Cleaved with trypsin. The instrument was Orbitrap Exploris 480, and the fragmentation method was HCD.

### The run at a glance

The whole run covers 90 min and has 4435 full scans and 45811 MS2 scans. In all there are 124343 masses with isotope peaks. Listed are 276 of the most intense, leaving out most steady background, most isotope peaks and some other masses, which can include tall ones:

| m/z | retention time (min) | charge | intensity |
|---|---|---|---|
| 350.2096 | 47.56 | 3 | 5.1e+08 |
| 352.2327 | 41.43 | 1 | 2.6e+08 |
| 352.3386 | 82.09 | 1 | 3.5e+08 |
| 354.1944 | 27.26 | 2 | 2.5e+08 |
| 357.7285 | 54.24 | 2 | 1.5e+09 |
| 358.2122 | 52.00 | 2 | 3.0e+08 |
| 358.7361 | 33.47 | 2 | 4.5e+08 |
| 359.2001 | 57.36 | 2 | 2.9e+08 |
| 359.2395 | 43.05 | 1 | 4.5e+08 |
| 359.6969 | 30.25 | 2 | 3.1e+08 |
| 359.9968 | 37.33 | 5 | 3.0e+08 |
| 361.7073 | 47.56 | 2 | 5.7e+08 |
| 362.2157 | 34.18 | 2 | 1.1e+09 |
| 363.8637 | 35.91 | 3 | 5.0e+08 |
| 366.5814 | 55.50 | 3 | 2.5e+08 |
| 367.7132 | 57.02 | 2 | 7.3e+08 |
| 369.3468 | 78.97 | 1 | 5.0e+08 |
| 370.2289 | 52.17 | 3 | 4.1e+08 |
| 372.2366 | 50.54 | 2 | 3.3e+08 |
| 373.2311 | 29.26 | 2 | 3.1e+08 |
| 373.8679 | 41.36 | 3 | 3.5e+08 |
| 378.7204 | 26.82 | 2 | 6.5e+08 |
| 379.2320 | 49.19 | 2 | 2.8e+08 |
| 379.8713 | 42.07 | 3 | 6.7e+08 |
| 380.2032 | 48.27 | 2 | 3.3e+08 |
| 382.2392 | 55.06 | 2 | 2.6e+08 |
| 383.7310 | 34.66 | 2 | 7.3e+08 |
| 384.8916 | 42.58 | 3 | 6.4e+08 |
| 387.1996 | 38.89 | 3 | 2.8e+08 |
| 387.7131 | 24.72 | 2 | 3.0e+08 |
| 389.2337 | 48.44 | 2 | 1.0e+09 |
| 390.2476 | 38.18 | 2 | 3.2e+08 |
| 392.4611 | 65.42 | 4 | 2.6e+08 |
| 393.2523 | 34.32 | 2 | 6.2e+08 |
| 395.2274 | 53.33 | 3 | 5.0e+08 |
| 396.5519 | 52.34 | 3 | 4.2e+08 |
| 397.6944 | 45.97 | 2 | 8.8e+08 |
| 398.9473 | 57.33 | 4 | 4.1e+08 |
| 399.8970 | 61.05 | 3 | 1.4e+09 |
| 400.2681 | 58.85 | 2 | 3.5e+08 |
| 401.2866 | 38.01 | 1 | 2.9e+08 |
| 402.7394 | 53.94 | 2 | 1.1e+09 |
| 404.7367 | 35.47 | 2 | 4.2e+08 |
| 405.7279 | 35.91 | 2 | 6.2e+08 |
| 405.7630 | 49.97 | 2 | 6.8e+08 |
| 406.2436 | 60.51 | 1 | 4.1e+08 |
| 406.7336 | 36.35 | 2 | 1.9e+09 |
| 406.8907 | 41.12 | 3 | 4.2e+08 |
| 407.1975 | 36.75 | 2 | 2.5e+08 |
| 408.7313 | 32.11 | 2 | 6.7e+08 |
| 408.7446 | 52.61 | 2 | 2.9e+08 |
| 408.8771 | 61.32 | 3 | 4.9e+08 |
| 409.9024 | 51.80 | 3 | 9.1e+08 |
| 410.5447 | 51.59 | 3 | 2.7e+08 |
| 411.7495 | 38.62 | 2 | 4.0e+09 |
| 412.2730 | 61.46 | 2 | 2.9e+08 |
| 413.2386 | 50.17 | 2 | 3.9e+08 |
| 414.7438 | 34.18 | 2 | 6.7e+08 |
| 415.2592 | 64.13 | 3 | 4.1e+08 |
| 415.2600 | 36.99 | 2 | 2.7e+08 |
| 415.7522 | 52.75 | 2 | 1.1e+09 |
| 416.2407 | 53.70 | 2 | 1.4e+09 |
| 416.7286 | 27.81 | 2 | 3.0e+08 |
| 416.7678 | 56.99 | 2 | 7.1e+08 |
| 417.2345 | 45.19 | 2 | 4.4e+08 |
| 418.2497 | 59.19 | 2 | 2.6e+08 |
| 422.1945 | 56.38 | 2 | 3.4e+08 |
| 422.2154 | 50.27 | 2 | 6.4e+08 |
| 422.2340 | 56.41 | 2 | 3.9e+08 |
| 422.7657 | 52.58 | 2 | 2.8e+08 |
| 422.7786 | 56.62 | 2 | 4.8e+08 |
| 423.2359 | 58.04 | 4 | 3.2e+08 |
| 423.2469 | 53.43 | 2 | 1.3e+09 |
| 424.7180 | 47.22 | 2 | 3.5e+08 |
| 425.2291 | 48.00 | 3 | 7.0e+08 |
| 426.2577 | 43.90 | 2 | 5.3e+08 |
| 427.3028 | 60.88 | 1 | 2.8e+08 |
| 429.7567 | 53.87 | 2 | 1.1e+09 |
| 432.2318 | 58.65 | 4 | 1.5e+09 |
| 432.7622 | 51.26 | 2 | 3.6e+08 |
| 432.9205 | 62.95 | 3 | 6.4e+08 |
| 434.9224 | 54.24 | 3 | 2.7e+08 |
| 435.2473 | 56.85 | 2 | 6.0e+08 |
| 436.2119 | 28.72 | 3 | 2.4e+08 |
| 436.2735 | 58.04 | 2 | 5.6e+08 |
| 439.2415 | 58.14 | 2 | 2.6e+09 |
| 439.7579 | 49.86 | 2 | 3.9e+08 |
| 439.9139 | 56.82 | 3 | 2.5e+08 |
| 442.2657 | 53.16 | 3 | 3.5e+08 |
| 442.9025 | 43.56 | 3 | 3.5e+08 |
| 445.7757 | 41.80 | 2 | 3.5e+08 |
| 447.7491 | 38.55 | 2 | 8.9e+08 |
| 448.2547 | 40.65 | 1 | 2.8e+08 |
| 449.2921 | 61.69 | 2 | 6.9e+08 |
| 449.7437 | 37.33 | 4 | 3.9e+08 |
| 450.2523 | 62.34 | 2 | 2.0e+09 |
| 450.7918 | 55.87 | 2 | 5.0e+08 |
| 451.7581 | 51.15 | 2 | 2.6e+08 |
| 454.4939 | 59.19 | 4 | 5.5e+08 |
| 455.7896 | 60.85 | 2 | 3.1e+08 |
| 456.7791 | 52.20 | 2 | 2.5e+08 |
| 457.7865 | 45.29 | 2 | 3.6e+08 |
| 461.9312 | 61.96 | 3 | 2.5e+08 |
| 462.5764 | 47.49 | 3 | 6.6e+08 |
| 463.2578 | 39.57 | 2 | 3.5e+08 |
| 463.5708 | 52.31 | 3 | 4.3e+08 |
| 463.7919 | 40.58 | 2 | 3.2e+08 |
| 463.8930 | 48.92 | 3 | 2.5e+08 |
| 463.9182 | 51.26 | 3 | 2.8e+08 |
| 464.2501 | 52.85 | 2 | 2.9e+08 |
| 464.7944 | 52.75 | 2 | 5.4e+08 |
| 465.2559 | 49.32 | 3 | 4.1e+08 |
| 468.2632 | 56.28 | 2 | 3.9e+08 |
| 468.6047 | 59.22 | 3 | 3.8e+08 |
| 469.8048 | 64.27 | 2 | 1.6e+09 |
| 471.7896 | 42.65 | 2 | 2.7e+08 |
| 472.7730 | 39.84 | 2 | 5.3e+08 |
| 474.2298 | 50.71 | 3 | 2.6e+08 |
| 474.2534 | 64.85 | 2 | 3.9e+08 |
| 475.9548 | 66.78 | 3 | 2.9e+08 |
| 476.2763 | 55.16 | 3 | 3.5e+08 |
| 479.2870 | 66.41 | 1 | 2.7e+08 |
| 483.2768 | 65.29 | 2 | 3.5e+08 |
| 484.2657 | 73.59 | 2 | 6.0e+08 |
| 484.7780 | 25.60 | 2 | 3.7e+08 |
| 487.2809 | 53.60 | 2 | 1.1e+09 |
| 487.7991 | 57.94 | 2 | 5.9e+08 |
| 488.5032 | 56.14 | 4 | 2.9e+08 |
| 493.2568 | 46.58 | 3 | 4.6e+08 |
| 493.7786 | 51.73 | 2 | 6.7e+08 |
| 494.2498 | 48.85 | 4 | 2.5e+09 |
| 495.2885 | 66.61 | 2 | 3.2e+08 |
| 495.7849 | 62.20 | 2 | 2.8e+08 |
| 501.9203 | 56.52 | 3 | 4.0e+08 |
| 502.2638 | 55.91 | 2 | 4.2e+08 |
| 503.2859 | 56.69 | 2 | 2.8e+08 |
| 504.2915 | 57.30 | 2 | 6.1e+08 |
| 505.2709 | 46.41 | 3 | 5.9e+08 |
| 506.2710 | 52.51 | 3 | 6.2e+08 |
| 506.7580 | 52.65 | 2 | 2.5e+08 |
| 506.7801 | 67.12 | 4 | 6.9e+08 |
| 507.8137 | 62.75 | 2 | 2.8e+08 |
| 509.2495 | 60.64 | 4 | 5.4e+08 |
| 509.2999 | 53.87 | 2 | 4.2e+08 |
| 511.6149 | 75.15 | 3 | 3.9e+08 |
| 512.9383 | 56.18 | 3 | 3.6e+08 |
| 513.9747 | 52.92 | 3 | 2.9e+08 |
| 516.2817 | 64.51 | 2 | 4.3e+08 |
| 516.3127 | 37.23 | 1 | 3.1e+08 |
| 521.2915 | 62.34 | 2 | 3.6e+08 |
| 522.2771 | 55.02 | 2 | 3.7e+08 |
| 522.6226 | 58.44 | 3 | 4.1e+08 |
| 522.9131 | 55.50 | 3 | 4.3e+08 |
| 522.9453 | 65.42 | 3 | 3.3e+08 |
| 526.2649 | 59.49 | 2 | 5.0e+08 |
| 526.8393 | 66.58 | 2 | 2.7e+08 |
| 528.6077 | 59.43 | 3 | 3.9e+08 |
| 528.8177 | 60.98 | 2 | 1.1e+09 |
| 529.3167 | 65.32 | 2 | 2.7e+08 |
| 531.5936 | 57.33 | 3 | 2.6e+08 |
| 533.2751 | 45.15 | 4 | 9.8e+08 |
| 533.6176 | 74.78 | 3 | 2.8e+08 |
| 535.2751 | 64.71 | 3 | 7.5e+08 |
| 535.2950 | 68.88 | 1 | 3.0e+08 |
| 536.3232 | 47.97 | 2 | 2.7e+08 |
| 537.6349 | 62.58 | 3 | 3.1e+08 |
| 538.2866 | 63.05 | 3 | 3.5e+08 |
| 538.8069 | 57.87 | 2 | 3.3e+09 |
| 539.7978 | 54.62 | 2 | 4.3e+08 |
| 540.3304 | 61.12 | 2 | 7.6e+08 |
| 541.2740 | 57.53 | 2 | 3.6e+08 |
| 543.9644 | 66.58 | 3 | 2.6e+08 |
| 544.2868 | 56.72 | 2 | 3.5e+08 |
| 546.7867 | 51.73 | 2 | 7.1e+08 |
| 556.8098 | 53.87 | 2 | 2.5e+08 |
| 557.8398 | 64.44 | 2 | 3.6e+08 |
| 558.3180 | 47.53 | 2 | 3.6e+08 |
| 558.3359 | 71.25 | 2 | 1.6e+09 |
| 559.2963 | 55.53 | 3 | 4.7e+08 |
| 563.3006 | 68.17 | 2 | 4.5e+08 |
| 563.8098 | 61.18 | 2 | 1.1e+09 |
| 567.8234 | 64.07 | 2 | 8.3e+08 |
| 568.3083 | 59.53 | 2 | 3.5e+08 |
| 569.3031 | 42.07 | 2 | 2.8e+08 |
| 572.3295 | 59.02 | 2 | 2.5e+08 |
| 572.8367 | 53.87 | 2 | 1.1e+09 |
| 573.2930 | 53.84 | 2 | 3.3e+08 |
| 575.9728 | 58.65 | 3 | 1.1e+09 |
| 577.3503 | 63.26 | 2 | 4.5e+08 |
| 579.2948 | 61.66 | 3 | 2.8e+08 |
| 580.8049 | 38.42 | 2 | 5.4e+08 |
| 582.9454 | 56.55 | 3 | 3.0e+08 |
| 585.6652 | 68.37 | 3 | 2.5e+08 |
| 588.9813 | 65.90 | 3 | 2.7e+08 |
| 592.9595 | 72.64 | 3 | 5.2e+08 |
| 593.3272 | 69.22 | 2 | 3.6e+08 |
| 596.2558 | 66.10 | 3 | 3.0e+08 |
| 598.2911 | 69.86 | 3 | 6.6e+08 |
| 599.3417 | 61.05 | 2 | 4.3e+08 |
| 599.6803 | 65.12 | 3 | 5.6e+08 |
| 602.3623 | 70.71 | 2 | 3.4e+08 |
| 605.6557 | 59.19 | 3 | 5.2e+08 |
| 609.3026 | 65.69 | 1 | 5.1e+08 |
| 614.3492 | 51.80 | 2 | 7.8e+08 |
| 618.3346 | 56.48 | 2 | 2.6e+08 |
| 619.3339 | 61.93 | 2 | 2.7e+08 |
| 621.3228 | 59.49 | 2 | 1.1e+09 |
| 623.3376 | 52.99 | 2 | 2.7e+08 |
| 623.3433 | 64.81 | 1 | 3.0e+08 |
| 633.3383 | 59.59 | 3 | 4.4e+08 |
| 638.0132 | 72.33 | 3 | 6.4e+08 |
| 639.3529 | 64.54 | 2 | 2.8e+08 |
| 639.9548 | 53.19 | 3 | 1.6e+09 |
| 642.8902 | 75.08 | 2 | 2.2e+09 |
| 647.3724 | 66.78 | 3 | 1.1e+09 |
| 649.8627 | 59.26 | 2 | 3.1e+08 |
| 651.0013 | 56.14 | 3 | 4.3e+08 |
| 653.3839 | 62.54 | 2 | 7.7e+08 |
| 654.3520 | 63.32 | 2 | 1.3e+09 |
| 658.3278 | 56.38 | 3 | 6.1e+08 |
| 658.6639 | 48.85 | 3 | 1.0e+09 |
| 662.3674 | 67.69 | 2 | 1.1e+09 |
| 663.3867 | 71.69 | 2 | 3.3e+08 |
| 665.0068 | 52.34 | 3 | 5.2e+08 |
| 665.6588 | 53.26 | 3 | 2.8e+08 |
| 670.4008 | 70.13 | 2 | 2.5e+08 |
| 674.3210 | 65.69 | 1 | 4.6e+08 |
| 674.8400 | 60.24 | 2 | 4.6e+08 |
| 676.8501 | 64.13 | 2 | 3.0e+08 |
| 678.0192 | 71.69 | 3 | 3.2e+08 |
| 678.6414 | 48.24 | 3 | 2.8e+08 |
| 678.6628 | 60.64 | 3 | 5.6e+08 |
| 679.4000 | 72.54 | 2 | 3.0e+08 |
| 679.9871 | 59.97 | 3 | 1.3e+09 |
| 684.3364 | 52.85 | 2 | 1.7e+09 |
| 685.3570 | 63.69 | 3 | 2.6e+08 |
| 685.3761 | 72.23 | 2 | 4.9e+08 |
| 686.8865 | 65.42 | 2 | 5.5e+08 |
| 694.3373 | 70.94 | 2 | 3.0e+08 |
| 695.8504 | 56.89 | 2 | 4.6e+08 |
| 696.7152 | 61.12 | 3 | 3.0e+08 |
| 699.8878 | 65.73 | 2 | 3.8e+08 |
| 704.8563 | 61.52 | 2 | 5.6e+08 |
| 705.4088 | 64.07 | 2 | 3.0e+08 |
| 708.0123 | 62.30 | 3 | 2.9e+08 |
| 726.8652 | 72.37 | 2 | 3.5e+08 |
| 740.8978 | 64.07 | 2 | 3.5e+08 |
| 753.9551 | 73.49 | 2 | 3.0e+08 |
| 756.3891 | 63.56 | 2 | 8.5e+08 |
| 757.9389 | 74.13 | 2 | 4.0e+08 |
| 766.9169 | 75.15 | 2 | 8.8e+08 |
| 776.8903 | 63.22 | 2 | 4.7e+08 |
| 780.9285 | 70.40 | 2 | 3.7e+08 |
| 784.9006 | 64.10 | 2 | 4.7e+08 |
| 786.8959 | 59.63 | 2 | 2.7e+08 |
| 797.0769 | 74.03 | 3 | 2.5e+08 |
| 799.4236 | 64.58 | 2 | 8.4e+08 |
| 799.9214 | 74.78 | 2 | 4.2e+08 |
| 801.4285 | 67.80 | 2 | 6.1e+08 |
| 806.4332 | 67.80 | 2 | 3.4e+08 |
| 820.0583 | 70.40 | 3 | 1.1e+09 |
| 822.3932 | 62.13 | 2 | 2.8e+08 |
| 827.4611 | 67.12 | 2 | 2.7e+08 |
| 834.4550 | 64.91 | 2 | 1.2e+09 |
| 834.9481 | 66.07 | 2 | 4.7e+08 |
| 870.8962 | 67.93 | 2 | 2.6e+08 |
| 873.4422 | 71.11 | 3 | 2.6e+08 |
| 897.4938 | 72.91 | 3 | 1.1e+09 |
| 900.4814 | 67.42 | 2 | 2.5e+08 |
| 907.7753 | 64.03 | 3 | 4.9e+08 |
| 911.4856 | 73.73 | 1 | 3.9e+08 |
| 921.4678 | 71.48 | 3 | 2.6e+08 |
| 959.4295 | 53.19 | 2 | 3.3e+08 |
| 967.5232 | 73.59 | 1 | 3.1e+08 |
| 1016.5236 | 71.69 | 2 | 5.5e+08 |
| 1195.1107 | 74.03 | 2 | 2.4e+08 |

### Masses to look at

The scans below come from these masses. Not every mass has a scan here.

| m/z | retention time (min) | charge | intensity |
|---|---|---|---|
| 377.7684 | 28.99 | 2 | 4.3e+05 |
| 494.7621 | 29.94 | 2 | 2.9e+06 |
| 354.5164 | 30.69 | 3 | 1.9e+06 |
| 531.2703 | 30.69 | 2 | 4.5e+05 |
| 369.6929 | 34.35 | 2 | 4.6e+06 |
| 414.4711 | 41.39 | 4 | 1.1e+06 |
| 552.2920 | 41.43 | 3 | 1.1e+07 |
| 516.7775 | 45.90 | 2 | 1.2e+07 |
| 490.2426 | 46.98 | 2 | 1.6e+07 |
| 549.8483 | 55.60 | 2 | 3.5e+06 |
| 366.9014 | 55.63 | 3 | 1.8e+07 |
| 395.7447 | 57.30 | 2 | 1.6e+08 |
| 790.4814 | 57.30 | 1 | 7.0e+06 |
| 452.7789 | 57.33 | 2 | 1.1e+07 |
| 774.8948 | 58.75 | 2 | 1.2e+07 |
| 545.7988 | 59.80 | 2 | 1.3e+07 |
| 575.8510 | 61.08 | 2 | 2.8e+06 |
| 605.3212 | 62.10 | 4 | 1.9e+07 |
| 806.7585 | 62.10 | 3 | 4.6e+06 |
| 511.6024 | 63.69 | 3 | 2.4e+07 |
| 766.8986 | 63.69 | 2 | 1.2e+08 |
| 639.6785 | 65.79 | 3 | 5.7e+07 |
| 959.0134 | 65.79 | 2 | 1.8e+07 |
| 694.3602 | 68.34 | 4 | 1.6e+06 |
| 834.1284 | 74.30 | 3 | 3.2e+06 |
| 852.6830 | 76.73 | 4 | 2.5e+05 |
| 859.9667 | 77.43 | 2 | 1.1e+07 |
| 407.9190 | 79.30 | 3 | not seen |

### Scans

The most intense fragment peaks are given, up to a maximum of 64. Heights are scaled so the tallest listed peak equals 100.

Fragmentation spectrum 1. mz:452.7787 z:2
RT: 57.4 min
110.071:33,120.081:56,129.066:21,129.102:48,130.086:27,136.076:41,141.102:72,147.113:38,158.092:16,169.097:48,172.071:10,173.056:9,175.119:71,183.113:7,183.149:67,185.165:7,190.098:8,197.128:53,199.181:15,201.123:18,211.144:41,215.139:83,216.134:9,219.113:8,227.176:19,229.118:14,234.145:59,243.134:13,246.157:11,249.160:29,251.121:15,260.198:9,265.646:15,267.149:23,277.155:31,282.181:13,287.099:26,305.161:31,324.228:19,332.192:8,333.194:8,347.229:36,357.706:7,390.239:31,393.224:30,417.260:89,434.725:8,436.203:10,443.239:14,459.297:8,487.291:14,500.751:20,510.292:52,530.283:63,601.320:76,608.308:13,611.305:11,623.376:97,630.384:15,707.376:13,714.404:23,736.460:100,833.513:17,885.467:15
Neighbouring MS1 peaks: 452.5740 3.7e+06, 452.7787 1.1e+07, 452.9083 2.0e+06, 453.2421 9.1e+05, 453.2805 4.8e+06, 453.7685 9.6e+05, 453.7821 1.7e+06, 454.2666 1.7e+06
Interpretation: APLLYLSK
How sure: 99%
Annotation: [(147.113, "y1"), (234.145, "y2"), (347.229, "y3"), (510.292, "y4"), (623.376, "y5"), (736.460, "y6"), (833.513, "y7"), (417.260, "y7++"), (169.097, "b2"), (282.181, "b3"), (129.102, "y1-H2O"), (130.086, "y1-NH3"), (216.134, "y2-H2O"), (141.102, "a2"), (324.228, "internal-PLL"), (390.239, "internal-LLY"), (487.291, "internal-PLLY"), (136.076, "Imm-Y")]

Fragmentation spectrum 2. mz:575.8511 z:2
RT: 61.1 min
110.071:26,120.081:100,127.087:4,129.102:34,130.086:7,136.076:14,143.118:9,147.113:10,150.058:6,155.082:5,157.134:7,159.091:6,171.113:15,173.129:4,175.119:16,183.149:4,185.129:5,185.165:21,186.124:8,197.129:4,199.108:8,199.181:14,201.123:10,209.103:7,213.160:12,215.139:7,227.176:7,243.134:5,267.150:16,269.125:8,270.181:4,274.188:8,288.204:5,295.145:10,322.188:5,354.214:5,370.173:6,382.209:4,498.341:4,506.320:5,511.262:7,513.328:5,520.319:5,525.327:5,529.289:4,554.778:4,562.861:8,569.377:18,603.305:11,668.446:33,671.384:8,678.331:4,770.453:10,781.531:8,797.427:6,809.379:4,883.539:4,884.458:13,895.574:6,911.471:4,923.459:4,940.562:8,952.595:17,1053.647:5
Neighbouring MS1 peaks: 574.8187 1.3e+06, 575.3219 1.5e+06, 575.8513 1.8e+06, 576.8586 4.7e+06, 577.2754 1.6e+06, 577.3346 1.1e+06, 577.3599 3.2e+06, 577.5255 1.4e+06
Interpretation: TPGNIVAIRPL
How sure: 99%
Annotation: [(498.341, "y4"), (569.377, "y5"), (668.446, "y6"), (781.531, "y7"), (895.574, "y8"), (952.595, "y9"), (525.327, "y10++"), (199.108, "b2"), (370.173, "b4"), (171.113, "a2")]

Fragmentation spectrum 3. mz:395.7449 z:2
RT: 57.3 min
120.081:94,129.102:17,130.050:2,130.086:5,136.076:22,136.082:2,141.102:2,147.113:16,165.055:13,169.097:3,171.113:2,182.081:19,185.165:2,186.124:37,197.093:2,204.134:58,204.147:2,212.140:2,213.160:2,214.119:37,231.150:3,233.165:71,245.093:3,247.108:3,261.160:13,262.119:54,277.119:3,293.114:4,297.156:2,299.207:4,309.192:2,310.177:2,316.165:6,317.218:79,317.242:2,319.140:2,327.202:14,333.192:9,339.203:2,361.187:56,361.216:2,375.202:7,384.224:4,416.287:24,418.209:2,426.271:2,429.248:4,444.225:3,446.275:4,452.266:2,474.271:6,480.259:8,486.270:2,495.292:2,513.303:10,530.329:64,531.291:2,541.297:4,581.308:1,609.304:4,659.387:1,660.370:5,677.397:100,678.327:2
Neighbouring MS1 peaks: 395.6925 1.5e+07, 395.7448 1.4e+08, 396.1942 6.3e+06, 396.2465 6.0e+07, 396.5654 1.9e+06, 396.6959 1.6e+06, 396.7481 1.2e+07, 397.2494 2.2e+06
Interpretation: IFNVLGK
How sure: 99%
Annotation: [(147.113, "y1"), (204.134, "y2"), (317.218, "y3"), (416.287, "y4"), (530.329, "y5"), (677.397, "y6"), (339.203, "y6++"), (261.160, "b2"), (375.202, "b3"), (474.271, "b4"), (129.102, "y1-H2O"), (130.086, "y1-NH3"), (186.124, "y2-H2O"), (299.207, "y3-H2O"), (513.303, "y5-NH3"), (660.370, "y6-NH3"), (233.165, "a2"), (446.275, "a4"), (171.113, "internal-LG"), (185.165, "internal-VL-CO"), (213.160, "internal-VL"), (214.119, "internal-NV"), (262.119, "internal-FN"), (327.202, "internal-NVL"), (361.187, "internal-FNV"), (384.224, "internal-NVLG"), (120.081, "Imm-F")]

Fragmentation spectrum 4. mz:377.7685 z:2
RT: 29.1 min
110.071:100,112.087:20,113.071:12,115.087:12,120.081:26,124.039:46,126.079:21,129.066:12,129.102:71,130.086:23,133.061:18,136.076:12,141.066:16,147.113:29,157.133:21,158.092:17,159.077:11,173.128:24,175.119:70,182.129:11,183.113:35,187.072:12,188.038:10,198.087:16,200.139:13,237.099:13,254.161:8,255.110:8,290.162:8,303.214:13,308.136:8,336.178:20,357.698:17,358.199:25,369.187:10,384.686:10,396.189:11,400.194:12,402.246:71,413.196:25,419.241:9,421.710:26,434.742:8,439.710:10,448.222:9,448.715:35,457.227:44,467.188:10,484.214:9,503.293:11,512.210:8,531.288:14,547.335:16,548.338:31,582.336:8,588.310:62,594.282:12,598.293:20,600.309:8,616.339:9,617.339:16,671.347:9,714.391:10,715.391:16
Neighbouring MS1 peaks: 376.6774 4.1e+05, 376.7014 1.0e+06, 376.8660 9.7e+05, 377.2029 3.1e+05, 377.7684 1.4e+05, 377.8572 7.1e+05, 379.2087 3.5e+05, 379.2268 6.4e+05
Interpretation: none found

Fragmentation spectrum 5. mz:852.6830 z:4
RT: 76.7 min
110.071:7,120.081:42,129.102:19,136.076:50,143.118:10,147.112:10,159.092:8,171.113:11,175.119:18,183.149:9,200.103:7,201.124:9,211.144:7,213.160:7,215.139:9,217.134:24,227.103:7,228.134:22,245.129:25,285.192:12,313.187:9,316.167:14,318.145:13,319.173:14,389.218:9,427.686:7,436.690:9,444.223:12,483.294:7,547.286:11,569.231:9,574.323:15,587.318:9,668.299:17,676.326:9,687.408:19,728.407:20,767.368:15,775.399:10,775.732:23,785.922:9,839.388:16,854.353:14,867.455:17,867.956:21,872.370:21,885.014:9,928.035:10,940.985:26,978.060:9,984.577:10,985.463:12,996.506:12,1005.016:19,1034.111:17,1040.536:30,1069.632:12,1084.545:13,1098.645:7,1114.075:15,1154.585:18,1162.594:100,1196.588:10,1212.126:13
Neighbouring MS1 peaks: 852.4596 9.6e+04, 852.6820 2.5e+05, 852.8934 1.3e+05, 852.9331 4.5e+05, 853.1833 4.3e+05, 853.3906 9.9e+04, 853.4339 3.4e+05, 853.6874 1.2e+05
Interpretation: VQGQDENTIVPFAQFYDTVHTFLESPIRR
How sure: 90%
Annotation: [(175.119, "y1"), (728.407, "y12++"), (785.922, "y13++"), (867.455, "y14++"), (940.985, "y15++"), (1005.016, "y16++"), (1040.536, "y17++"), (1114.075, "y18++"), (1162.594, "y19++"), (775.399, "y19+++"), (1212.126, "y20++"), (228.134, "b2"), (872.370, "b8"), (985.463, "b9"), (996.506, "y16-NH3++"), (183.149, "internal-PI-CO"), (200.103, "internal-AQ"), (201.124, "internal-TV"), (211.144, "internal-PI"), (213.160, "internal-IV"), (215.139, "internal-TI"), (217.134, "internal-PF-CO"), (245.129, "internal-PF"), (316.167, "internal-PFA"), (444.223, "internal-PFAQ"), (110.071, "Imm-H"), (120.081, "Imm-F"), (136.076, "Imm-Y"), (775.732, "y19+++ iso1"), (867.956, "y14++ iso1")]

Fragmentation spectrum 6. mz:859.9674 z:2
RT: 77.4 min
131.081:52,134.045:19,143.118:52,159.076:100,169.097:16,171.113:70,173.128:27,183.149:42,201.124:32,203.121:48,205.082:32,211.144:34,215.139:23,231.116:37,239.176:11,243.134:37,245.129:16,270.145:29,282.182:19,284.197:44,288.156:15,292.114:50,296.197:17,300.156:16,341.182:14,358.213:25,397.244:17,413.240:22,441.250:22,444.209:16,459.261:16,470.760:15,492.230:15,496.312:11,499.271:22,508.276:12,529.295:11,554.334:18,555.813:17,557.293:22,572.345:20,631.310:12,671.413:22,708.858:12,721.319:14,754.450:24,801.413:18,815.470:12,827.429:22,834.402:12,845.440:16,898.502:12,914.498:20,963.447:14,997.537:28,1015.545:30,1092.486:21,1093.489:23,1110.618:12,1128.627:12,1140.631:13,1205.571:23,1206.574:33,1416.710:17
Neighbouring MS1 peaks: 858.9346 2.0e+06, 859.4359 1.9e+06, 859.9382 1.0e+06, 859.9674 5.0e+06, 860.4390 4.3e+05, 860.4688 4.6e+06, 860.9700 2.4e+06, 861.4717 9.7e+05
Interpretation: AVIEGSPFITLVTVSAD
How sure: 99%
Annotation: [(134.045, "y1"), (205.082, "y2"), (292.114, "y3"), (492.230, "y5"), (171.113, "b2"), (284.197, "b3"), (413.240, "b4"), (557.293, "b6"), (801.413, "b8"), (914.498, "b9"), (1015.545, "b10"), (1128.627, "b11"), (997.537, "b10-H2O"), (1110.618, "b11-H2O"), (143.118, "a2"), (529.295, "a6"), (270.145, "internal-TVS-H2O"), (288.156, "internal-TVS"), (300.156, "internal-IEG"), (358.213, "internal-PFI"), (459.261, "internal-PFIT"), (572.345, "internal-PFITL"), (671.413, "internal-PFITLV")]

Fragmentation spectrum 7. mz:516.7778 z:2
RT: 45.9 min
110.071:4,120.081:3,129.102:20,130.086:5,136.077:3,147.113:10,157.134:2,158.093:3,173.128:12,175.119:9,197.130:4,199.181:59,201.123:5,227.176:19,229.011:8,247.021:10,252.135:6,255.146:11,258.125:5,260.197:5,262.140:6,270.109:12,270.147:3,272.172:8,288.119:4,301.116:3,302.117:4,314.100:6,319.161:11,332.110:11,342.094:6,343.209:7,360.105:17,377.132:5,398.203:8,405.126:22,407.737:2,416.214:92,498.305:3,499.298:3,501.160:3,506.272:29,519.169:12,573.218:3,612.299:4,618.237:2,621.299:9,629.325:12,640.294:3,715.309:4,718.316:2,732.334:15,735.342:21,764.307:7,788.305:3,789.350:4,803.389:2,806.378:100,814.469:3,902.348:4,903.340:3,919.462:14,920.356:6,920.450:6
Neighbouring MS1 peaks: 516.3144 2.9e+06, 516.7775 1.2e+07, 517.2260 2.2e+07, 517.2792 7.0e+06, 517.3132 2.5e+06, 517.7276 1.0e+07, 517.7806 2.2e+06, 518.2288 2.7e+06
Interpretation: IIANDYAPR
How sure: 99%
Annotation: [(175.119, "y1"), (272.172, "y2"), (343.209, "y3"), (506.272, "y4"), (621.299, "y5"), (735.342, "y6"), (806.378, "y7"), (919.462, "y8"), (227.176, "b2"), (158.093, "y1-NH3"), (255.146, "y2-NH3"), (718.316, "y6-NH3"), (789.350, "y7-NH3"), (199.181, "a2"), (301.116, "internal-AND"), (136.077, "Imm-Y")]

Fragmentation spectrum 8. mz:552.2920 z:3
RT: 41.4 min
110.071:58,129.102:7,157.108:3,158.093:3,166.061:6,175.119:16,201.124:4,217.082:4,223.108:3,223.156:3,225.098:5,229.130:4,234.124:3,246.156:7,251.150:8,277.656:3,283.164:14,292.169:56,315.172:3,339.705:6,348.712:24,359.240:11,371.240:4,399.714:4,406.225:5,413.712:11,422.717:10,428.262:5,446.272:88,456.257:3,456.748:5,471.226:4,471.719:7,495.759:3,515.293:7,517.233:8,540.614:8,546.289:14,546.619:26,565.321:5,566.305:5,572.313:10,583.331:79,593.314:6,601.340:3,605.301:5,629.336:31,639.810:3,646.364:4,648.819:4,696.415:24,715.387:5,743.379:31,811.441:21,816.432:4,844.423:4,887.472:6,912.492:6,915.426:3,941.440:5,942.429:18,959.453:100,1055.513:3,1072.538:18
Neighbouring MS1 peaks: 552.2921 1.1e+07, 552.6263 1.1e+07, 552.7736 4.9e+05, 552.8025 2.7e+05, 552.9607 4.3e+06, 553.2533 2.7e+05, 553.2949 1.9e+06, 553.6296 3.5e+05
Interpretation: RLTGSGGNTDIHSLAR
How sure: 99%
Annotation: [(175.119, "y1"), (246.156, "y2"), (359.240, "y3"), (446.272, "y4"), (583.331, "y5"), (292.169, "y5++"), (696.415, "y6"), (348.712, "y6++"), (811.441, "y7"), (406.225, "y7++"), (912.492, "y8"), (456.748, "y8++"), (371.240, "b3"), (428.262, "b4"), (515.293, "b5"), (572.313, "b6"), (629.336, "b7"), (315.172, "b7++"), (743.379, "b8"), (844.423, "b9"), (422.717, "b9++"), (959.453, "b10"), (1072.538, "b11"), (605.301, "b12++"), (648.819, "b13++"), (157.108, "y1-H2O"), (158.093, "y1-NH3"), (229.130, "y2-NH3"), (565.321, "y5-H2O"), (566.305, "y5-NH3"), (283.164, "y5-H2O++"), (339.705, "y6-H2O++"), (277.656, "b6-H2O++"), (413.712, "b9-H2O++"), (941.440, "b10-H2O"), (942.429, "b10-NH3"), (471.226, "b10-H2O++"), (471.719, "b10-NH3++"), (1055.513, "b11-NH3"), (639.810, "b13-H2O++"), (601.340, "a7"), (715.387, "a8"), (816.432, "a9"), (546.289, "precursor-H2O+++"), (546.619, "precursor-NH3+++"), (201.124, "internal-SL"), (217.082, "internal-TD"), (223.156, "internal-IH-CO"), (225.098, "internal-HS"), (251.150, "internal-IH"), (110.071, "Imm-H")]

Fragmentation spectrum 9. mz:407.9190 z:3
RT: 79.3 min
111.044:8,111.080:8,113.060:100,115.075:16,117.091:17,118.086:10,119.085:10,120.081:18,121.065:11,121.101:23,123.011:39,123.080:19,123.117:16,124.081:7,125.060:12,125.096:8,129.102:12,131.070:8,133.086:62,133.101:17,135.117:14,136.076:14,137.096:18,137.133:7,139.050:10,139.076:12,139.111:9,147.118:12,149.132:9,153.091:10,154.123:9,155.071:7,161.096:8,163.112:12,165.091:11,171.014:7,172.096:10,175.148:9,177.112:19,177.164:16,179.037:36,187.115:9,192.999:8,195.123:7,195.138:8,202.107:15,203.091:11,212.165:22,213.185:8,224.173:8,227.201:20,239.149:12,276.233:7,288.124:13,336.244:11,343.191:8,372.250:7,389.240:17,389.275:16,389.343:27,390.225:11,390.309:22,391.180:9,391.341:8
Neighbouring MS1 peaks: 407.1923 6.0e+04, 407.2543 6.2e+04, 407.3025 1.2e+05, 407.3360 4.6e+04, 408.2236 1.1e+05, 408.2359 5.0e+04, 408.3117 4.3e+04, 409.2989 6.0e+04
Interpretation: no confident match

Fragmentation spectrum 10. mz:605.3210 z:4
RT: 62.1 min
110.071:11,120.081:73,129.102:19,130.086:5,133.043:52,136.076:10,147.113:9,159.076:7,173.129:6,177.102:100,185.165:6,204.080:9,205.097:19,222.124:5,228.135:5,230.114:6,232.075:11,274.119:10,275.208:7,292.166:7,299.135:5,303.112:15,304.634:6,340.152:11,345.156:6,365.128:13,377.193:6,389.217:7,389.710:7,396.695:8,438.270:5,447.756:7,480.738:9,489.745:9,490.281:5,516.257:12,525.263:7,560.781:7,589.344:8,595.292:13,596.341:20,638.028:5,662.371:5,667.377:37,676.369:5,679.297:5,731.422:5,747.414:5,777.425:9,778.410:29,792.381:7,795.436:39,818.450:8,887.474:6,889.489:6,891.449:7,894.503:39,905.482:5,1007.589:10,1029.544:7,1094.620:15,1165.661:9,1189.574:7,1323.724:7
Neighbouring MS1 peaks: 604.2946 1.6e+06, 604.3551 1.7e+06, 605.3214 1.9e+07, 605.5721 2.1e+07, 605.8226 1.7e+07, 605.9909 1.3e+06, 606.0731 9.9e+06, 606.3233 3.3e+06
Interpretation: GFC[Carbamidomethyl]AAPAHAIVSAASLVQAGTYKK
How sure: 99%
Annotation: [(147.113, "y1"), (275.208, "y2"), (438.270, "y3"), (596.341, "y5"), (667.377, "y6"), (795.436, "y7"), (894.503, "y8"), (447.756, "y8++"), (1007.589, "y9"), (1094.620, "y10"), (1165.661, "y11"), (1323.724, "y13"), (662.371, "y13++"), (638.028, "y19+++"), (205.097, "b2"), (365.128, "b3"), (129.102, "y1-H2O"), (130.086, "y1-NH3"), (777.425, "y7-H2O"), (778.410, "y7-NH3"), (389.710, "y7-NH3++"), (177.102, "a2"), (159.076, "internal-SA"), (204.080, "internal-C[Carbamidomethyl]A-CO"), (228.135, "internal-VQ"), (230.114, "internal-SAA"), (232.075, "internal-C[Carbamidomethyl]A"), (292.166, "internal-YK"), (303.112, "internal-C[Carbamidomethyl]AA"), (377.193, "internal-APAH"), (490.281, "internal-PAHAI"), (589.344, "internal-PAHAIV"), (110.071, "Imm-H"), (120.081, "Imm-F"), (133.043, "Imm-C(cam)"), (136.076, "Imm-Y")]

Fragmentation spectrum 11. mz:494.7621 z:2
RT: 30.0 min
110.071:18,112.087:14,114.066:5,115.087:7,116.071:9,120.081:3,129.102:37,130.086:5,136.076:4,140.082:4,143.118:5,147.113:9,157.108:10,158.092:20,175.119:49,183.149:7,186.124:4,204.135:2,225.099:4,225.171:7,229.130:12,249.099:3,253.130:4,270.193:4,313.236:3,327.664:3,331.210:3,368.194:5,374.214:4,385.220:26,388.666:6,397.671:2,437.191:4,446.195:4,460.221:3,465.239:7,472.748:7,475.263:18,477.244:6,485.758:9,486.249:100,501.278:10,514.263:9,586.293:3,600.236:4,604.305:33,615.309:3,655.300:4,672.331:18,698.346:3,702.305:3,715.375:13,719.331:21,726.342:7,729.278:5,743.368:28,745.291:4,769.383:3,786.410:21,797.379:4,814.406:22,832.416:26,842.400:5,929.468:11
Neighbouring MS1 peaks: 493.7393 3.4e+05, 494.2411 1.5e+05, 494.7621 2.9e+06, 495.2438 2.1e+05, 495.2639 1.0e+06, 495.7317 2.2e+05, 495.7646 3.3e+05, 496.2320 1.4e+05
Interpretation: RLDETGAAR
How sure: 99%
Annotation: [(175.119, "y1"), (374.214, "y4"), (475.263, "y5"), (604.305, "y6"), (719.331, "y7"), (832.416, "y8"), (270.193, "b2"), (385.220, "b3"), (514.263, "b4"), (615.309, "b5"), (672.331, "b6"), (743.368, "b7"), (814.406, "b8"), (157.108, "y1-H2O"), (158.092, "y1-NH3"), (229.130, "y2-NH3"), (586.293, "y6-H2O"), (702.305, "y7-NH3"), (368.194, "b3-NH3"), (655.300, "b6-NH3"), (327.664, "b6-H2O++"), (726.342, "b7-NH3"), (797.379, "b8-NH3"), (715.375, "a7"), (786.410, "a8"), (485.758, "precursor-H2O++"), (486.249, "precursor-NH3++"), (112.087, "Imm-R-NH3")]

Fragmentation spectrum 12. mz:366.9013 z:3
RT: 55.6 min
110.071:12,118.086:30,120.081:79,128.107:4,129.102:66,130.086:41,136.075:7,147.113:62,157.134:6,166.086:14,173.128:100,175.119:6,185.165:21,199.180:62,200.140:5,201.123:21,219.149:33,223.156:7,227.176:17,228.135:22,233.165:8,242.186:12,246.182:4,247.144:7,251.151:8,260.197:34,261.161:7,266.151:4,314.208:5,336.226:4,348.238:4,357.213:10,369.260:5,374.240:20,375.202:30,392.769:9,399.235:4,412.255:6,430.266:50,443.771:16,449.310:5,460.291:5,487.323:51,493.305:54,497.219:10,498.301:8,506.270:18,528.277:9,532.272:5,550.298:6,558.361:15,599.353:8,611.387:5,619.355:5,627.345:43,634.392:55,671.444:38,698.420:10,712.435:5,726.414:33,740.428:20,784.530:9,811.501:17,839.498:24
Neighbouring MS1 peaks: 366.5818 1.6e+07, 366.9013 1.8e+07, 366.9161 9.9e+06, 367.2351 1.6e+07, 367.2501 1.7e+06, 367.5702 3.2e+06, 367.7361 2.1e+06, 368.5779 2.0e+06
Interpretation: LVRLEEVLK
How sure: 98%
Annotation: [(147.113, "y1"), (260.197, "y2"), (443.771, "y7++"), (493.305, "y8++"), (369.260, "b3"), (611.387, "b5"), (740.428, "b6"), (839.498, "b7"), (129.102, "y1-H2O"), (130.086, "y1-NH3"), (242.186, "y2-H2O"), (233.165, "b4-NH3++"), (185.165, "a2"), (712.435, "a6"), (811.501, "a7"), (399.235, "internal-RLE"), (498.301, "internal-VRLE"), (528.277, "internal-RLEE")]
Likely co-fragmented peptide: SLLILKPSVK [z=3] - b2 201.123, y2 246.182, b3 314.208, y4 430.266, y5 558.361, y6 671.444, y7 784.530

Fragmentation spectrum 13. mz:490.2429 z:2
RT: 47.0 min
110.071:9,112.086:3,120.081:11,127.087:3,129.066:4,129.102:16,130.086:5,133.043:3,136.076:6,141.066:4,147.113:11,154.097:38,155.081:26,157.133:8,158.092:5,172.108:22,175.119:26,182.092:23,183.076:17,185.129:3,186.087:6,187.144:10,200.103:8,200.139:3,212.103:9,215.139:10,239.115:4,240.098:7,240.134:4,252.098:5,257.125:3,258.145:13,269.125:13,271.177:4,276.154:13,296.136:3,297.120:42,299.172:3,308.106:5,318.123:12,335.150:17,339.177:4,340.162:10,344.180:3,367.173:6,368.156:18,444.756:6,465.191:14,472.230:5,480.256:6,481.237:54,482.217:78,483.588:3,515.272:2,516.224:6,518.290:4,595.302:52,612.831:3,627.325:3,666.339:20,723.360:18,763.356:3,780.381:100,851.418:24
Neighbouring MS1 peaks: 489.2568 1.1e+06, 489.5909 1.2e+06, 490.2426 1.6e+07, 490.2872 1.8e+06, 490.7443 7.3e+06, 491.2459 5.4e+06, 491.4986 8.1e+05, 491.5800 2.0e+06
Interpretation: QAGGAIFC[Carbamidomethyl]R
How sure: 99%
Annotation: [(175.119, "y1"), (335.150, "y2"), (482.217, "y3"), (595.302, "y4"), (666.339, "y5"), (723.360, "y6"), (780.381, "y7"), (851.418, "y8"), (200.103, "b2"), (257.125, "b3"), (158.092, "y1-NH3"), (318.123, "y2-NH3"), (465.191, "y3-NH3"), (763.356, "y7-NH3"), (182.092, "b2-H2O"), (183.076, "b2-NH3"), (239.115, "b3-H2O"), (240.098, "b3-NH3"), (296.136, "b4-H2O"), (297.120, "b4-NH3"), (367.173, "b5-H2O"), (368.156, "b5-NH3"), (480.256, "b6-H2O"), (627.325, "b7-H2O"), (172.108, "a2"), (481.237, "precursor-H2O++"), (129.066, "internal-AG"), (157.133, "internal-AI-CO"), (185.129, "internal-AI"), (186.087, "internal-AGG"), (299.172, "internal-GGAI"), (308.106, "internal-FC[Carbamidomethyl]"), (112.086, "Imm-R-NH3"), (120.081, "Imm-F"), (133.043, "Imm-C(cam)")]

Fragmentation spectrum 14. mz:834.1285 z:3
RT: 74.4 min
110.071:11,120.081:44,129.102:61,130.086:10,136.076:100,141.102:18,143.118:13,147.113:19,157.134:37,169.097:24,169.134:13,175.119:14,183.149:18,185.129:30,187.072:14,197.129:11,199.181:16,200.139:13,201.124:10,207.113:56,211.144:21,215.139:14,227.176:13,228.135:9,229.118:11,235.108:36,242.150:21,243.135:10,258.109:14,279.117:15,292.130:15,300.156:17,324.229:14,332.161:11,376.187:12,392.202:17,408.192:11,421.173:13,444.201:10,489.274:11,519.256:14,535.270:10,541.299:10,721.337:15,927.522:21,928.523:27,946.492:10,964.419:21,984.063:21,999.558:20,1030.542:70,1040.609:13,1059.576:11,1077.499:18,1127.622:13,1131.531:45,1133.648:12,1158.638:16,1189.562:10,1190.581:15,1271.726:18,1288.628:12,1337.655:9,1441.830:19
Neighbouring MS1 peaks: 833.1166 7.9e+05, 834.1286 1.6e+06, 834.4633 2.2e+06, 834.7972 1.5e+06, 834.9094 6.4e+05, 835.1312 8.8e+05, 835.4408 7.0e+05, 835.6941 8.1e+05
Interpretation: YAGELLNNALGILKPVIGEASTEK
How sure: 99%
Annotation: [(147.113, "y1"), (535.270, "y5"), (721.337, "y7"), (1030.542, "y10"), (1158.638, "y11"), (1271.726, "y12"), (1441.830, "y14"), (927.522, "y18++"), (984.063, "y19++"), (1040.609, "y20++"), (1133.648, "y22++"), (235.108, "b2"), (292.130, "b3"), (421.173, "b4"), (129.102, "y1-H2O"), (130.086, "y1-NH3"), (207.113, "a2"), (242.150, "internal-ALG"), (258.109, "internal-AGE"), (300.156, "internal-GEL"), (136.076, "Imm-Y")]

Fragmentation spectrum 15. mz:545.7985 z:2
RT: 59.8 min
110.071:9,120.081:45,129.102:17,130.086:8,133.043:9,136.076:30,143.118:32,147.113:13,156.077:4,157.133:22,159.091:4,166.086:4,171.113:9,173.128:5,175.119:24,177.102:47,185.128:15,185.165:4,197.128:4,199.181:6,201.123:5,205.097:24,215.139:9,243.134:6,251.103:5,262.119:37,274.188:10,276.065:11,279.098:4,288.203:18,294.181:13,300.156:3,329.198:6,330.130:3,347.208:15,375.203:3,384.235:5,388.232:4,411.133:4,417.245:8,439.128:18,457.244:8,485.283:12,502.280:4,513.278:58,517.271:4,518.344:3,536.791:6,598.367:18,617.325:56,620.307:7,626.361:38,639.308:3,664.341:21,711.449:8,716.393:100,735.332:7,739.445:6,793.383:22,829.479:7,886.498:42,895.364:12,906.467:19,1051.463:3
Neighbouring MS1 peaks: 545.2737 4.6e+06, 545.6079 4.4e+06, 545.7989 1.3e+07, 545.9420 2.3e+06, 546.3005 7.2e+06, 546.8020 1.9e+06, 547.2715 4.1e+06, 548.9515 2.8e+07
Interpretation: GFGIVAEEIR
How sure: 95%
Annotation: [(175.119, "y1"), (288.203, "y2"), (417.245, "y3"), (617.325, "y5"), (716.393, "y6"), (829.479, "y7"), (886.498, "y8"), (205.097, "b2"), (262.119, "b3"), (375.203, "b4"), (177.102, "a2"), (347.208, "a4"), (536.791, "precursor-H2O++"), (143.118, "internal-GI-CO"), (171.113, "internal-GI"), (215.139, "internal-EI-CO"), (243.134, "internal-EI"), (300.156, "internal-VAE"), (330.130, "internal-AEE"), (120.081, "Imm-F")]

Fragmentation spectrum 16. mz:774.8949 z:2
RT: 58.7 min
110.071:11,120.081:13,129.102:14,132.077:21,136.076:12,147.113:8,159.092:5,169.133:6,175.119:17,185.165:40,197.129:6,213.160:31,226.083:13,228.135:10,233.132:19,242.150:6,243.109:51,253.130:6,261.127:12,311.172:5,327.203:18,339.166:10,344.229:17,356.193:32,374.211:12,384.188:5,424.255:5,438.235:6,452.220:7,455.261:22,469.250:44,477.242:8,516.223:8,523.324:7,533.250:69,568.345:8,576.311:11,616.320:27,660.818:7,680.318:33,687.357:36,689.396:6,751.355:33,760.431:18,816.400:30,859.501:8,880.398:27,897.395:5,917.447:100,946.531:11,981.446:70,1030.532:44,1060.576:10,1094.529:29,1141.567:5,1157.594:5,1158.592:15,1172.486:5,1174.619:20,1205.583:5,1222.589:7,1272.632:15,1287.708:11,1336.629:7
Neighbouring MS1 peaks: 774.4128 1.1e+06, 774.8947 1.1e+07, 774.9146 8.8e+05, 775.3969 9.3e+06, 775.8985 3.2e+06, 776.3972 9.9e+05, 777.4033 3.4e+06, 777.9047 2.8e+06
Interpretation: VLNQLTEAFPNM[Oxidation]R
How sure: 99%
Annotation: [(175.119, "y1"), (533.250, "y4"), (680.318, "y5"), (751.355, "y6"), (880.398, "y7"), (981.446, "y8"), (1094.529, "y9"), (1222.589, "y10"), (1336.629, "y11"), (213.160, "b2"), (327.203, "b3"), (455.261, "b4"), (568.345, "b5"), (469.250, "y4-CH4SO"), (516.223, "y4-NH3"), (616.320, "y5-CH4SO"), (687.357, "y6-CH4SO"), (816.400, "y7-CH4SO"), (917.447, "y8-CH4SO"), (1030.532, "y9-CH4SO"), (1158.592, "y10-CH4SO"), (1272.632, "y11-CH4SO"), (438.235, "b4-NH3"), (185.165, "a2"), (356.193, "internal-LNQ"), (120.081, "Imm-F")]
Likely co-fragmented peptide: M[Oxidation]LLNNSVAIVTGGSR [z=2] - b2 261.127, b3 374.211, y5 477.242, y6 576.311, y7 689.396, y8 760.431, y9 859.501, y10 946.531, y11 1060.576, y12 1174.619, y13 1287.708

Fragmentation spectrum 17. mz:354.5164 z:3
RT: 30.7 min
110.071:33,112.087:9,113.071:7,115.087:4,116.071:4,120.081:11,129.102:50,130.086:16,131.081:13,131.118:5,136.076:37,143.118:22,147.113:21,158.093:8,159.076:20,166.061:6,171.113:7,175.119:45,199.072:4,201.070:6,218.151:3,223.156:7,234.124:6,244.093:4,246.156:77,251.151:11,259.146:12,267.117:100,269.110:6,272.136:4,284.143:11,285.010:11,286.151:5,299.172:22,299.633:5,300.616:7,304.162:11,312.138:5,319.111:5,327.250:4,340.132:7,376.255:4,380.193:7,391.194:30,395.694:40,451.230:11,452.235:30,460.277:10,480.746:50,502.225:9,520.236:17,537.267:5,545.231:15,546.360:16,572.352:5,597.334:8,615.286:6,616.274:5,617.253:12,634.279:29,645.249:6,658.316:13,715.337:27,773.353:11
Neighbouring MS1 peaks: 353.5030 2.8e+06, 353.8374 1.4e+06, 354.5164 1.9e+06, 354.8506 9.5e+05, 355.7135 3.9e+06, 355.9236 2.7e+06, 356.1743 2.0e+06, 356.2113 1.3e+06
Interpretation: TGLGTDRDAR
How sure: 99%
Annotation: [(175.119, "y1"), (246.156, "y2"), (259.146, "y4++"), (395.694, "y7++"), (452.235, "y8++"), (480.746, "y9++"), (159.076, "b2"), (158.093, "y1-NH3"), (615.286, "y5-NH3"), (773.353, "y7-NH3"), (131.081, "a2"), (112.087, "Imm-R-NH3")]

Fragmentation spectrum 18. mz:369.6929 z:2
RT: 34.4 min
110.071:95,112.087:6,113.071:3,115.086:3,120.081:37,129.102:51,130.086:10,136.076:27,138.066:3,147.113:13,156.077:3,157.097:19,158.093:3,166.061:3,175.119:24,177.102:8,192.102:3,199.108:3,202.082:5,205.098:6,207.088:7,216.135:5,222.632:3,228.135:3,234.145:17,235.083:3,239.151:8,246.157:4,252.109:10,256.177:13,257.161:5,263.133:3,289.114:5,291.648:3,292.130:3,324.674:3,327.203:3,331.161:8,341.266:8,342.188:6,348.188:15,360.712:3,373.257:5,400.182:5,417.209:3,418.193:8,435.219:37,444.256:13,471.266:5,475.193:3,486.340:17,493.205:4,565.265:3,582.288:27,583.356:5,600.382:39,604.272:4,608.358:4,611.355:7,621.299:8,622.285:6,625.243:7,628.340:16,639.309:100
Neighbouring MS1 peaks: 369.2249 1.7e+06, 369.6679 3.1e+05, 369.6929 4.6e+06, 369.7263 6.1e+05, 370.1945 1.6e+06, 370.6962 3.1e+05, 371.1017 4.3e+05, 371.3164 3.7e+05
Interpretation: VGFSNSK
How sure: 99%
Annotation: [(147.113, "y1"), (234.145, "y2"), (348.188, "y3"), (435.219, "y4"), (582.288, "y5"), (291.648, "y5++"), (639.309, "y6"), (157.097, "b2"), (130.086, "y1-NH3"), (216.135, "y2-H2O"), (331.161, "y3-NH3"), (417.209, "y4-H2O"), (418.193, "y4-NH3"), (565.265, "y5-NH3"), (621.299, "y6-H2O"), (622.285, "y6-NH3"), (129.102, "a2"), (177.102, "internal-GF-CO"), (202.082, "internal-SN"), (205.098, "internal-GF"), (289.114, "internal-SNS"), (292.130, "internal-GFS"), (120.081, "Imm-F")]

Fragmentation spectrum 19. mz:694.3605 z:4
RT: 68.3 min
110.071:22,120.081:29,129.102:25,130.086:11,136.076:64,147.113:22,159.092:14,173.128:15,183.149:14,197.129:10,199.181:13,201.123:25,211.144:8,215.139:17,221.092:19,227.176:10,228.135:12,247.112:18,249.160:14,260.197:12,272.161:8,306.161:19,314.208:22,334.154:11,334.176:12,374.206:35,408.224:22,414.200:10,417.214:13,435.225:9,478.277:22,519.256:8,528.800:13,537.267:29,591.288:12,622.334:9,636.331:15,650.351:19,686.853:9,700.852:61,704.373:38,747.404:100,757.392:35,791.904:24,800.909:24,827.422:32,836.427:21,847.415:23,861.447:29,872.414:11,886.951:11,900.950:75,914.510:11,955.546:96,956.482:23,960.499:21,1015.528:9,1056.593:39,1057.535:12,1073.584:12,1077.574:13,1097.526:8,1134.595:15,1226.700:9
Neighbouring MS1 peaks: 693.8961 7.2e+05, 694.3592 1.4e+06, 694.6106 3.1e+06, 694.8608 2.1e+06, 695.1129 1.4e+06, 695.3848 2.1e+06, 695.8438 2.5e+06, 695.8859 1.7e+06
Interpretation: RFEASLPLYGHEISAEINPLEGGFK
How sure: 99%
Annotation: [(147.113, "y1"), (408.224, "y4"), (537.267, "y5"), (650.351, "y6"), (747.404, "y7"), (374.206, "y7++"), (861.447, "y8"), (591.288, "b5"), (704.373, "b6"), (914.510, "b8"), (1077.574, "b9"), (1134.595, "b10"), (636.331, "b11++"), (700.852, "b12++"), (757.392, "b13++"), (800.909, "b14++"), (836.427, "b15++"), (900.950, "b16++"), (129.102, "y1-H2O"), (130.086, "y1-NH3"), (334.176, "y3-NH3"), (519.256, "y5-H2O"), (791.904, "b14-H2O++"), (827.422, "b15-H2O++"), (173.128, "internal-SL-CO"), (183.149, "internal-LP-CO"), (201.123, "internal-SL"), (211.144, "internal-LP"), (221.092, "internal-YG"), (228.135, "internal-IN"), (272.161, "internal-ASL"), (110.071, "Imm-H"), (120.081, "Imm-F"), (136.076, "Imm-Y")]

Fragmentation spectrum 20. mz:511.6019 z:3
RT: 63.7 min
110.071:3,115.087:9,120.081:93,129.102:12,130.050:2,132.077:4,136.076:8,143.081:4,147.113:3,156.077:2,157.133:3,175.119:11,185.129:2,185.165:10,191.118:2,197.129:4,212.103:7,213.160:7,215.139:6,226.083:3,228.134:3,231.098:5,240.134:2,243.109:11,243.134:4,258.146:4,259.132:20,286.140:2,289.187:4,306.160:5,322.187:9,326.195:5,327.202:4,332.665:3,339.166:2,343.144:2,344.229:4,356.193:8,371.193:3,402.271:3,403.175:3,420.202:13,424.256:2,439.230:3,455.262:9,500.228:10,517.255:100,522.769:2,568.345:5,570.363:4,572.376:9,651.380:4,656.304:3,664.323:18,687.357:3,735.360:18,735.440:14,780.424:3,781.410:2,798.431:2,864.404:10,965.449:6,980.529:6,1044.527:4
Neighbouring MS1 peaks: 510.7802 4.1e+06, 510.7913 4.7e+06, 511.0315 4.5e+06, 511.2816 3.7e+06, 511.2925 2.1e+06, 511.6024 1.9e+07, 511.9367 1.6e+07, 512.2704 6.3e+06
Relative to scan 16, this peptide measures about 15.99 Da lighter. The peaks in common include that scan's b2, b3, b4, b5 and y1. Shifted by that mass: that scan's y4 to 517.255, y5 to 664.323, y6 to 735.360, y7 to 864.404, y8 to 965.449.
Interpretation: VLNQLTEAFPNMR
How sure: 99%
Annotation: [(175.119, "y1"), (306.160, "y2"), (420.202, "y3"), (517.255, "y4"), (259.132, "y4++"), (664.323, "y5"), (332.665, "y5++"), (735.360, "y6"), (864.404, "y7"), (965.449, "y8"), (213.160, "b2"), (327.202, "b3"), (455.262, "b4"), (568.345, "b5"), (798.431, "b7"), (403.175, "y3-NH3"), (500.228, "y4-NH3"), (651.380, "b6-H2O"), (780.424, "b7-H2O"), (781.410, "b7-NH3"), (185.165, "a2"), (197.129, "internal-LT-H2O"), (212.103, "internal-PN"), (215.139, "internal-LT"), (228.134, "internal-LN"), (231.098, "internal-TE"), (243.109, "internal-NQ"), (343.144, "internal-PNM"), (356.193, "internal-LNQ"), (120.081, "Imm-F")]

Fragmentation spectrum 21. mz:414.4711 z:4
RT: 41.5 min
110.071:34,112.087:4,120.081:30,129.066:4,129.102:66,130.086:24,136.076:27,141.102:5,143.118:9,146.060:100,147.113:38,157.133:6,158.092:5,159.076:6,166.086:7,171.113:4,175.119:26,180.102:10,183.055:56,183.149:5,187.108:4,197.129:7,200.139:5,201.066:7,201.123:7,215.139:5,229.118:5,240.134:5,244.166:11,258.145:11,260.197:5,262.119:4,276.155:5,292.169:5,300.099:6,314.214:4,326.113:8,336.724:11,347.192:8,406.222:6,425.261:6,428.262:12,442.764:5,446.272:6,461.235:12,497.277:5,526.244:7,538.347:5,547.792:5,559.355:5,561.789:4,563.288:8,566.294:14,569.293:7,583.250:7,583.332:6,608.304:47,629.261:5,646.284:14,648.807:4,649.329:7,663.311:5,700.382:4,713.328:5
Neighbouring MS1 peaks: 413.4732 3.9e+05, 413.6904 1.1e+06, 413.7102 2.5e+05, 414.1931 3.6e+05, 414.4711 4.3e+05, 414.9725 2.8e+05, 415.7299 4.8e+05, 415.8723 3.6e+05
Same neutral mass as scan 8, at another charge and at about the same time. Recurring here: that scan's b4, y1, y4, y5, y5++ and y7++.
Interpretation: RLTGSGGNTDIHSLAR
How sure: 90%
Annotation: [(175.119, "y1"), (446.272, "y4"), (583.332, "y5"), (292.169, "y5++"), (406.222, "y7++"), (428.262, "b4"), (158.092, "y1-NH3"), (561.789, "y11-H2O++"), (110.071, "Imm-H"), (112.087, "Imm-R-NH3")]

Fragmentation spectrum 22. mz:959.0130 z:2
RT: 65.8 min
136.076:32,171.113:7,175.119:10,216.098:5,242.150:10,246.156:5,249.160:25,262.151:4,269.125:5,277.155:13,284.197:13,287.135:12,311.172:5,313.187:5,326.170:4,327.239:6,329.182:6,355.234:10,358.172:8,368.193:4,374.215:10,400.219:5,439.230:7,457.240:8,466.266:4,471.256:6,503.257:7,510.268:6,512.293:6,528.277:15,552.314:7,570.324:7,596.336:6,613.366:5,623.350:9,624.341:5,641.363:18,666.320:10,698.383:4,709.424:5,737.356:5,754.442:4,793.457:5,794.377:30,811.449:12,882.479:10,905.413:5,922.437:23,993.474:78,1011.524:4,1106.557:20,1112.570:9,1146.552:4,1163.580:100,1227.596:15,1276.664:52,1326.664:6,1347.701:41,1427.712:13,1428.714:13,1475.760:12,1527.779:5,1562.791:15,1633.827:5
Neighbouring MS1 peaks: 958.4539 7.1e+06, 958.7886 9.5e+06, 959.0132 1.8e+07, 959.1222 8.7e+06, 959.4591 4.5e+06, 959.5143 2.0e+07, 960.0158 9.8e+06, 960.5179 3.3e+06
Interpretation: IGIASQALGIAQGAYEQAR
How sure: 99%
Annotation: [(175.119, "y1"), (246.156, "y2"), (374.215, "y3"), (503.257, "y4"), (666.320, "y5"), (737.356, "y6"), (794.377, "y7"), (922.437, "y8"), (993.474, "y9"), (1106.557, "y10"), (1163.580, "y11"), (1276.664, "y12"), (1347.701, "y13"), (1475.760, "y14"), (1562.791, "y15"), (1633.827, "y16"), (171.113, "b2"), (284.197, "b3"), (355.234, "b4"), (570.324, "b6"), (641.363, "b7"), (754.442, "b8"), (905.413, "y8-NH3"), (1146.552, "y11-NH3"), (552.314, "b6-H2O"), (623.350, "b7-H2O"), (624.341, "b7-NH3"), (793.457, "b9-H2O"), (327.239, "a4"), (613.366, "a7"), (216.098, "internal-SQ"), (242.150, "internal-GIA"), (269.125, "internal-ASQ-H2O"), (287.135, "internal-ASQ"), (313.187, "internal-QAL"), (329.182, "internal-GIAS"), (358.172, "internal-ASQA"), (400.219, "internal-IASQ"), (136.076, "Imm-Y")]
Likely co-fragmented peptide: YLETLGDNYDYVTVDTEAGLEHISR [z=3] - y2 262.151, b2 277.155, y4 512.293, y8 882.479, y9 1011.524, y10 1112.570, y11 1227.596, y12 1326.664, y13 1427.712

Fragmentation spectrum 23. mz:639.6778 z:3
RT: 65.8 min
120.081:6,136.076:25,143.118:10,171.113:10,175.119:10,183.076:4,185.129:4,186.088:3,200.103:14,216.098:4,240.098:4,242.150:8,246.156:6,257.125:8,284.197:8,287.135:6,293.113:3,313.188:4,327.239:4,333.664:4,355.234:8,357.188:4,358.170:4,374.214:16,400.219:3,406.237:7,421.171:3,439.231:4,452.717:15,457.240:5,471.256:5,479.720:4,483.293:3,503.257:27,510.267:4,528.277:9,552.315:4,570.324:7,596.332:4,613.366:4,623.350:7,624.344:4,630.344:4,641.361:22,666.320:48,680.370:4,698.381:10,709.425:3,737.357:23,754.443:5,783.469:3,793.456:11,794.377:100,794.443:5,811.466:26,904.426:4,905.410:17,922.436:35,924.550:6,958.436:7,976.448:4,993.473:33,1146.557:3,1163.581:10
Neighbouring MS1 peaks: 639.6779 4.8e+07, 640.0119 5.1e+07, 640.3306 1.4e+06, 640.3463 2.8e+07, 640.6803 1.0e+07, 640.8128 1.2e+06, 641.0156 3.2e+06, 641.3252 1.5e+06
Same neutral mass as scan 22, at another charge and at about the same time. Shared peaks include scan 22's y3, y4, y5, y6, y7, y8, y9 and y11.
Interpretation: IGIASQALGIAQGAYEQAR
How sure: 99%
Annotation: [(175.119, "y1"), (246.156, "y2"), (374.214, "y3"), (503.257, "y4"), (666.320, "y5"), (333.664, "y5++"), (737.357, "y6"), (794.377, "y7"), (922.436, "y8"), (993.473, "y9"), (1163.581, "y11"), (171.113, "b2"), (284.197, "b3"), (355.234, "b4"), (570.324, "b6"), (641.361, "b7"), (754.443, "b8"), (811.466, "b9"), (924.550, "b10"), (357.188, "y3-NH3"), (904.426, "y8-H2O"), (905.410, "y8-NH3"), (452.717, "y8-H2O++"), (976.448, "y9-NH3"), (1146.557, "y11-NH3"), (552.315, "b6-H2O"), (623.350, "b7-H2O"), (793.456, "b9-H2O"), (794.443, "b9-NH3"), (143.118, "a2"), (327.239, "a4"), (613.366, "a7"), (783.469, "a9"), (185.129, "internal-IA"), (186.088, "internal-QG"), (200.103, "internal-QA"), (216.098, "internal-SQ"), (242.150, "internal-GIA"), (257.125, "internal-AQG"), (287.135, "internal-ASQ"), (293.113, "internal-YE"), (313.188, "internal-QAL"), (358.170, "internal-ASQA"), (400.219, "internal-IASQ"), (421.171, "internal-YEQ"), (136.076, "Imm-Y")]

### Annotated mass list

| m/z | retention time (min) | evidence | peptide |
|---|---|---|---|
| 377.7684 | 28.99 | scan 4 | not assigned |
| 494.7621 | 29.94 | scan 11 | RLDETGAAR |
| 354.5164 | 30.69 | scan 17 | TGLGTDRDAR |
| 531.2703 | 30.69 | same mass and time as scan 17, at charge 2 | TGLGTDRDAR |
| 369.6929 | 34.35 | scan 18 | VGFSNSK |
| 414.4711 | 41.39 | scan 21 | RLTGSGGNTDIHSLAR |
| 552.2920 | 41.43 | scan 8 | RLTGSGGNTDIHSLAR |
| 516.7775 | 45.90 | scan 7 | IIANDYAPR |
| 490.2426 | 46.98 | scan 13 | QAGGAIFC[Carbamidomethyl]R |
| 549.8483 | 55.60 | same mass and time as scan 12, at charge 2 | LVRLEEVLK |
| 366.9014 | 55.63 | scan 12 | LVRLEEVLK |
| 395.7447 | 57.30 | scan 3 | IFNVLGK |
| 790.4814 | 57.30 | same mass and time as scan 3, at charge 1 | IFNVLGK |
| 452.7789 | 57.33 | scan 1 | APLLYLSK |
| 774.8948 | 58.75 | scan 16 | VLNQLTEAFPNM[Oxidation]R |
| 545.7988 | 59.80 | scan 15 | GFGIVAEEIR |
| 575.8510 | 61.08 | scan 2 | TPGNIVAIRPL |
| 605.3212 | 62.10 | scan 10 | GFC[Carbamidomethyl]AAPAHAIVSAASLVQAGTYKK |
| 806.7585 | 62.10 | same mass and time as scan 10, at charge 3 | GFC[Carbamidomethyl]AAPAHAIVSAASLVQAGTYKK |
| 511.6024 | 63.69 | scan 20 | VLNQLTEAFPNMR |
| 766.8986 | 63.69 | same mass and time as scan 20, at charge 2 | VLNQLTEAFPNMR |
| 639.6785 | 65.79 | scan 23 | IGIASQALGIAQGAYEQAR |
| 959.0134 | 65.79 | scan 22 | IGIASQALGIAQGAYEQAR |
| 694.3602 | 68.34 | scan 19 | RFEASLPLYGHEISAEINPLEGGFK |
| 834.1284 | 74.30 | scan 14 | YAGELLNNALGILKPVIGEASTEK |
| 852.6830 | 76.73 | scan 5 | VQGQDENTIVPFAQFYDTVHTFLESPIRR |
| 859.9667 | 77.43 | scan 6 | AVIEGSPFITLVTVSAD |
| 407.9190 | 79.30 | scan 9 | not assigned |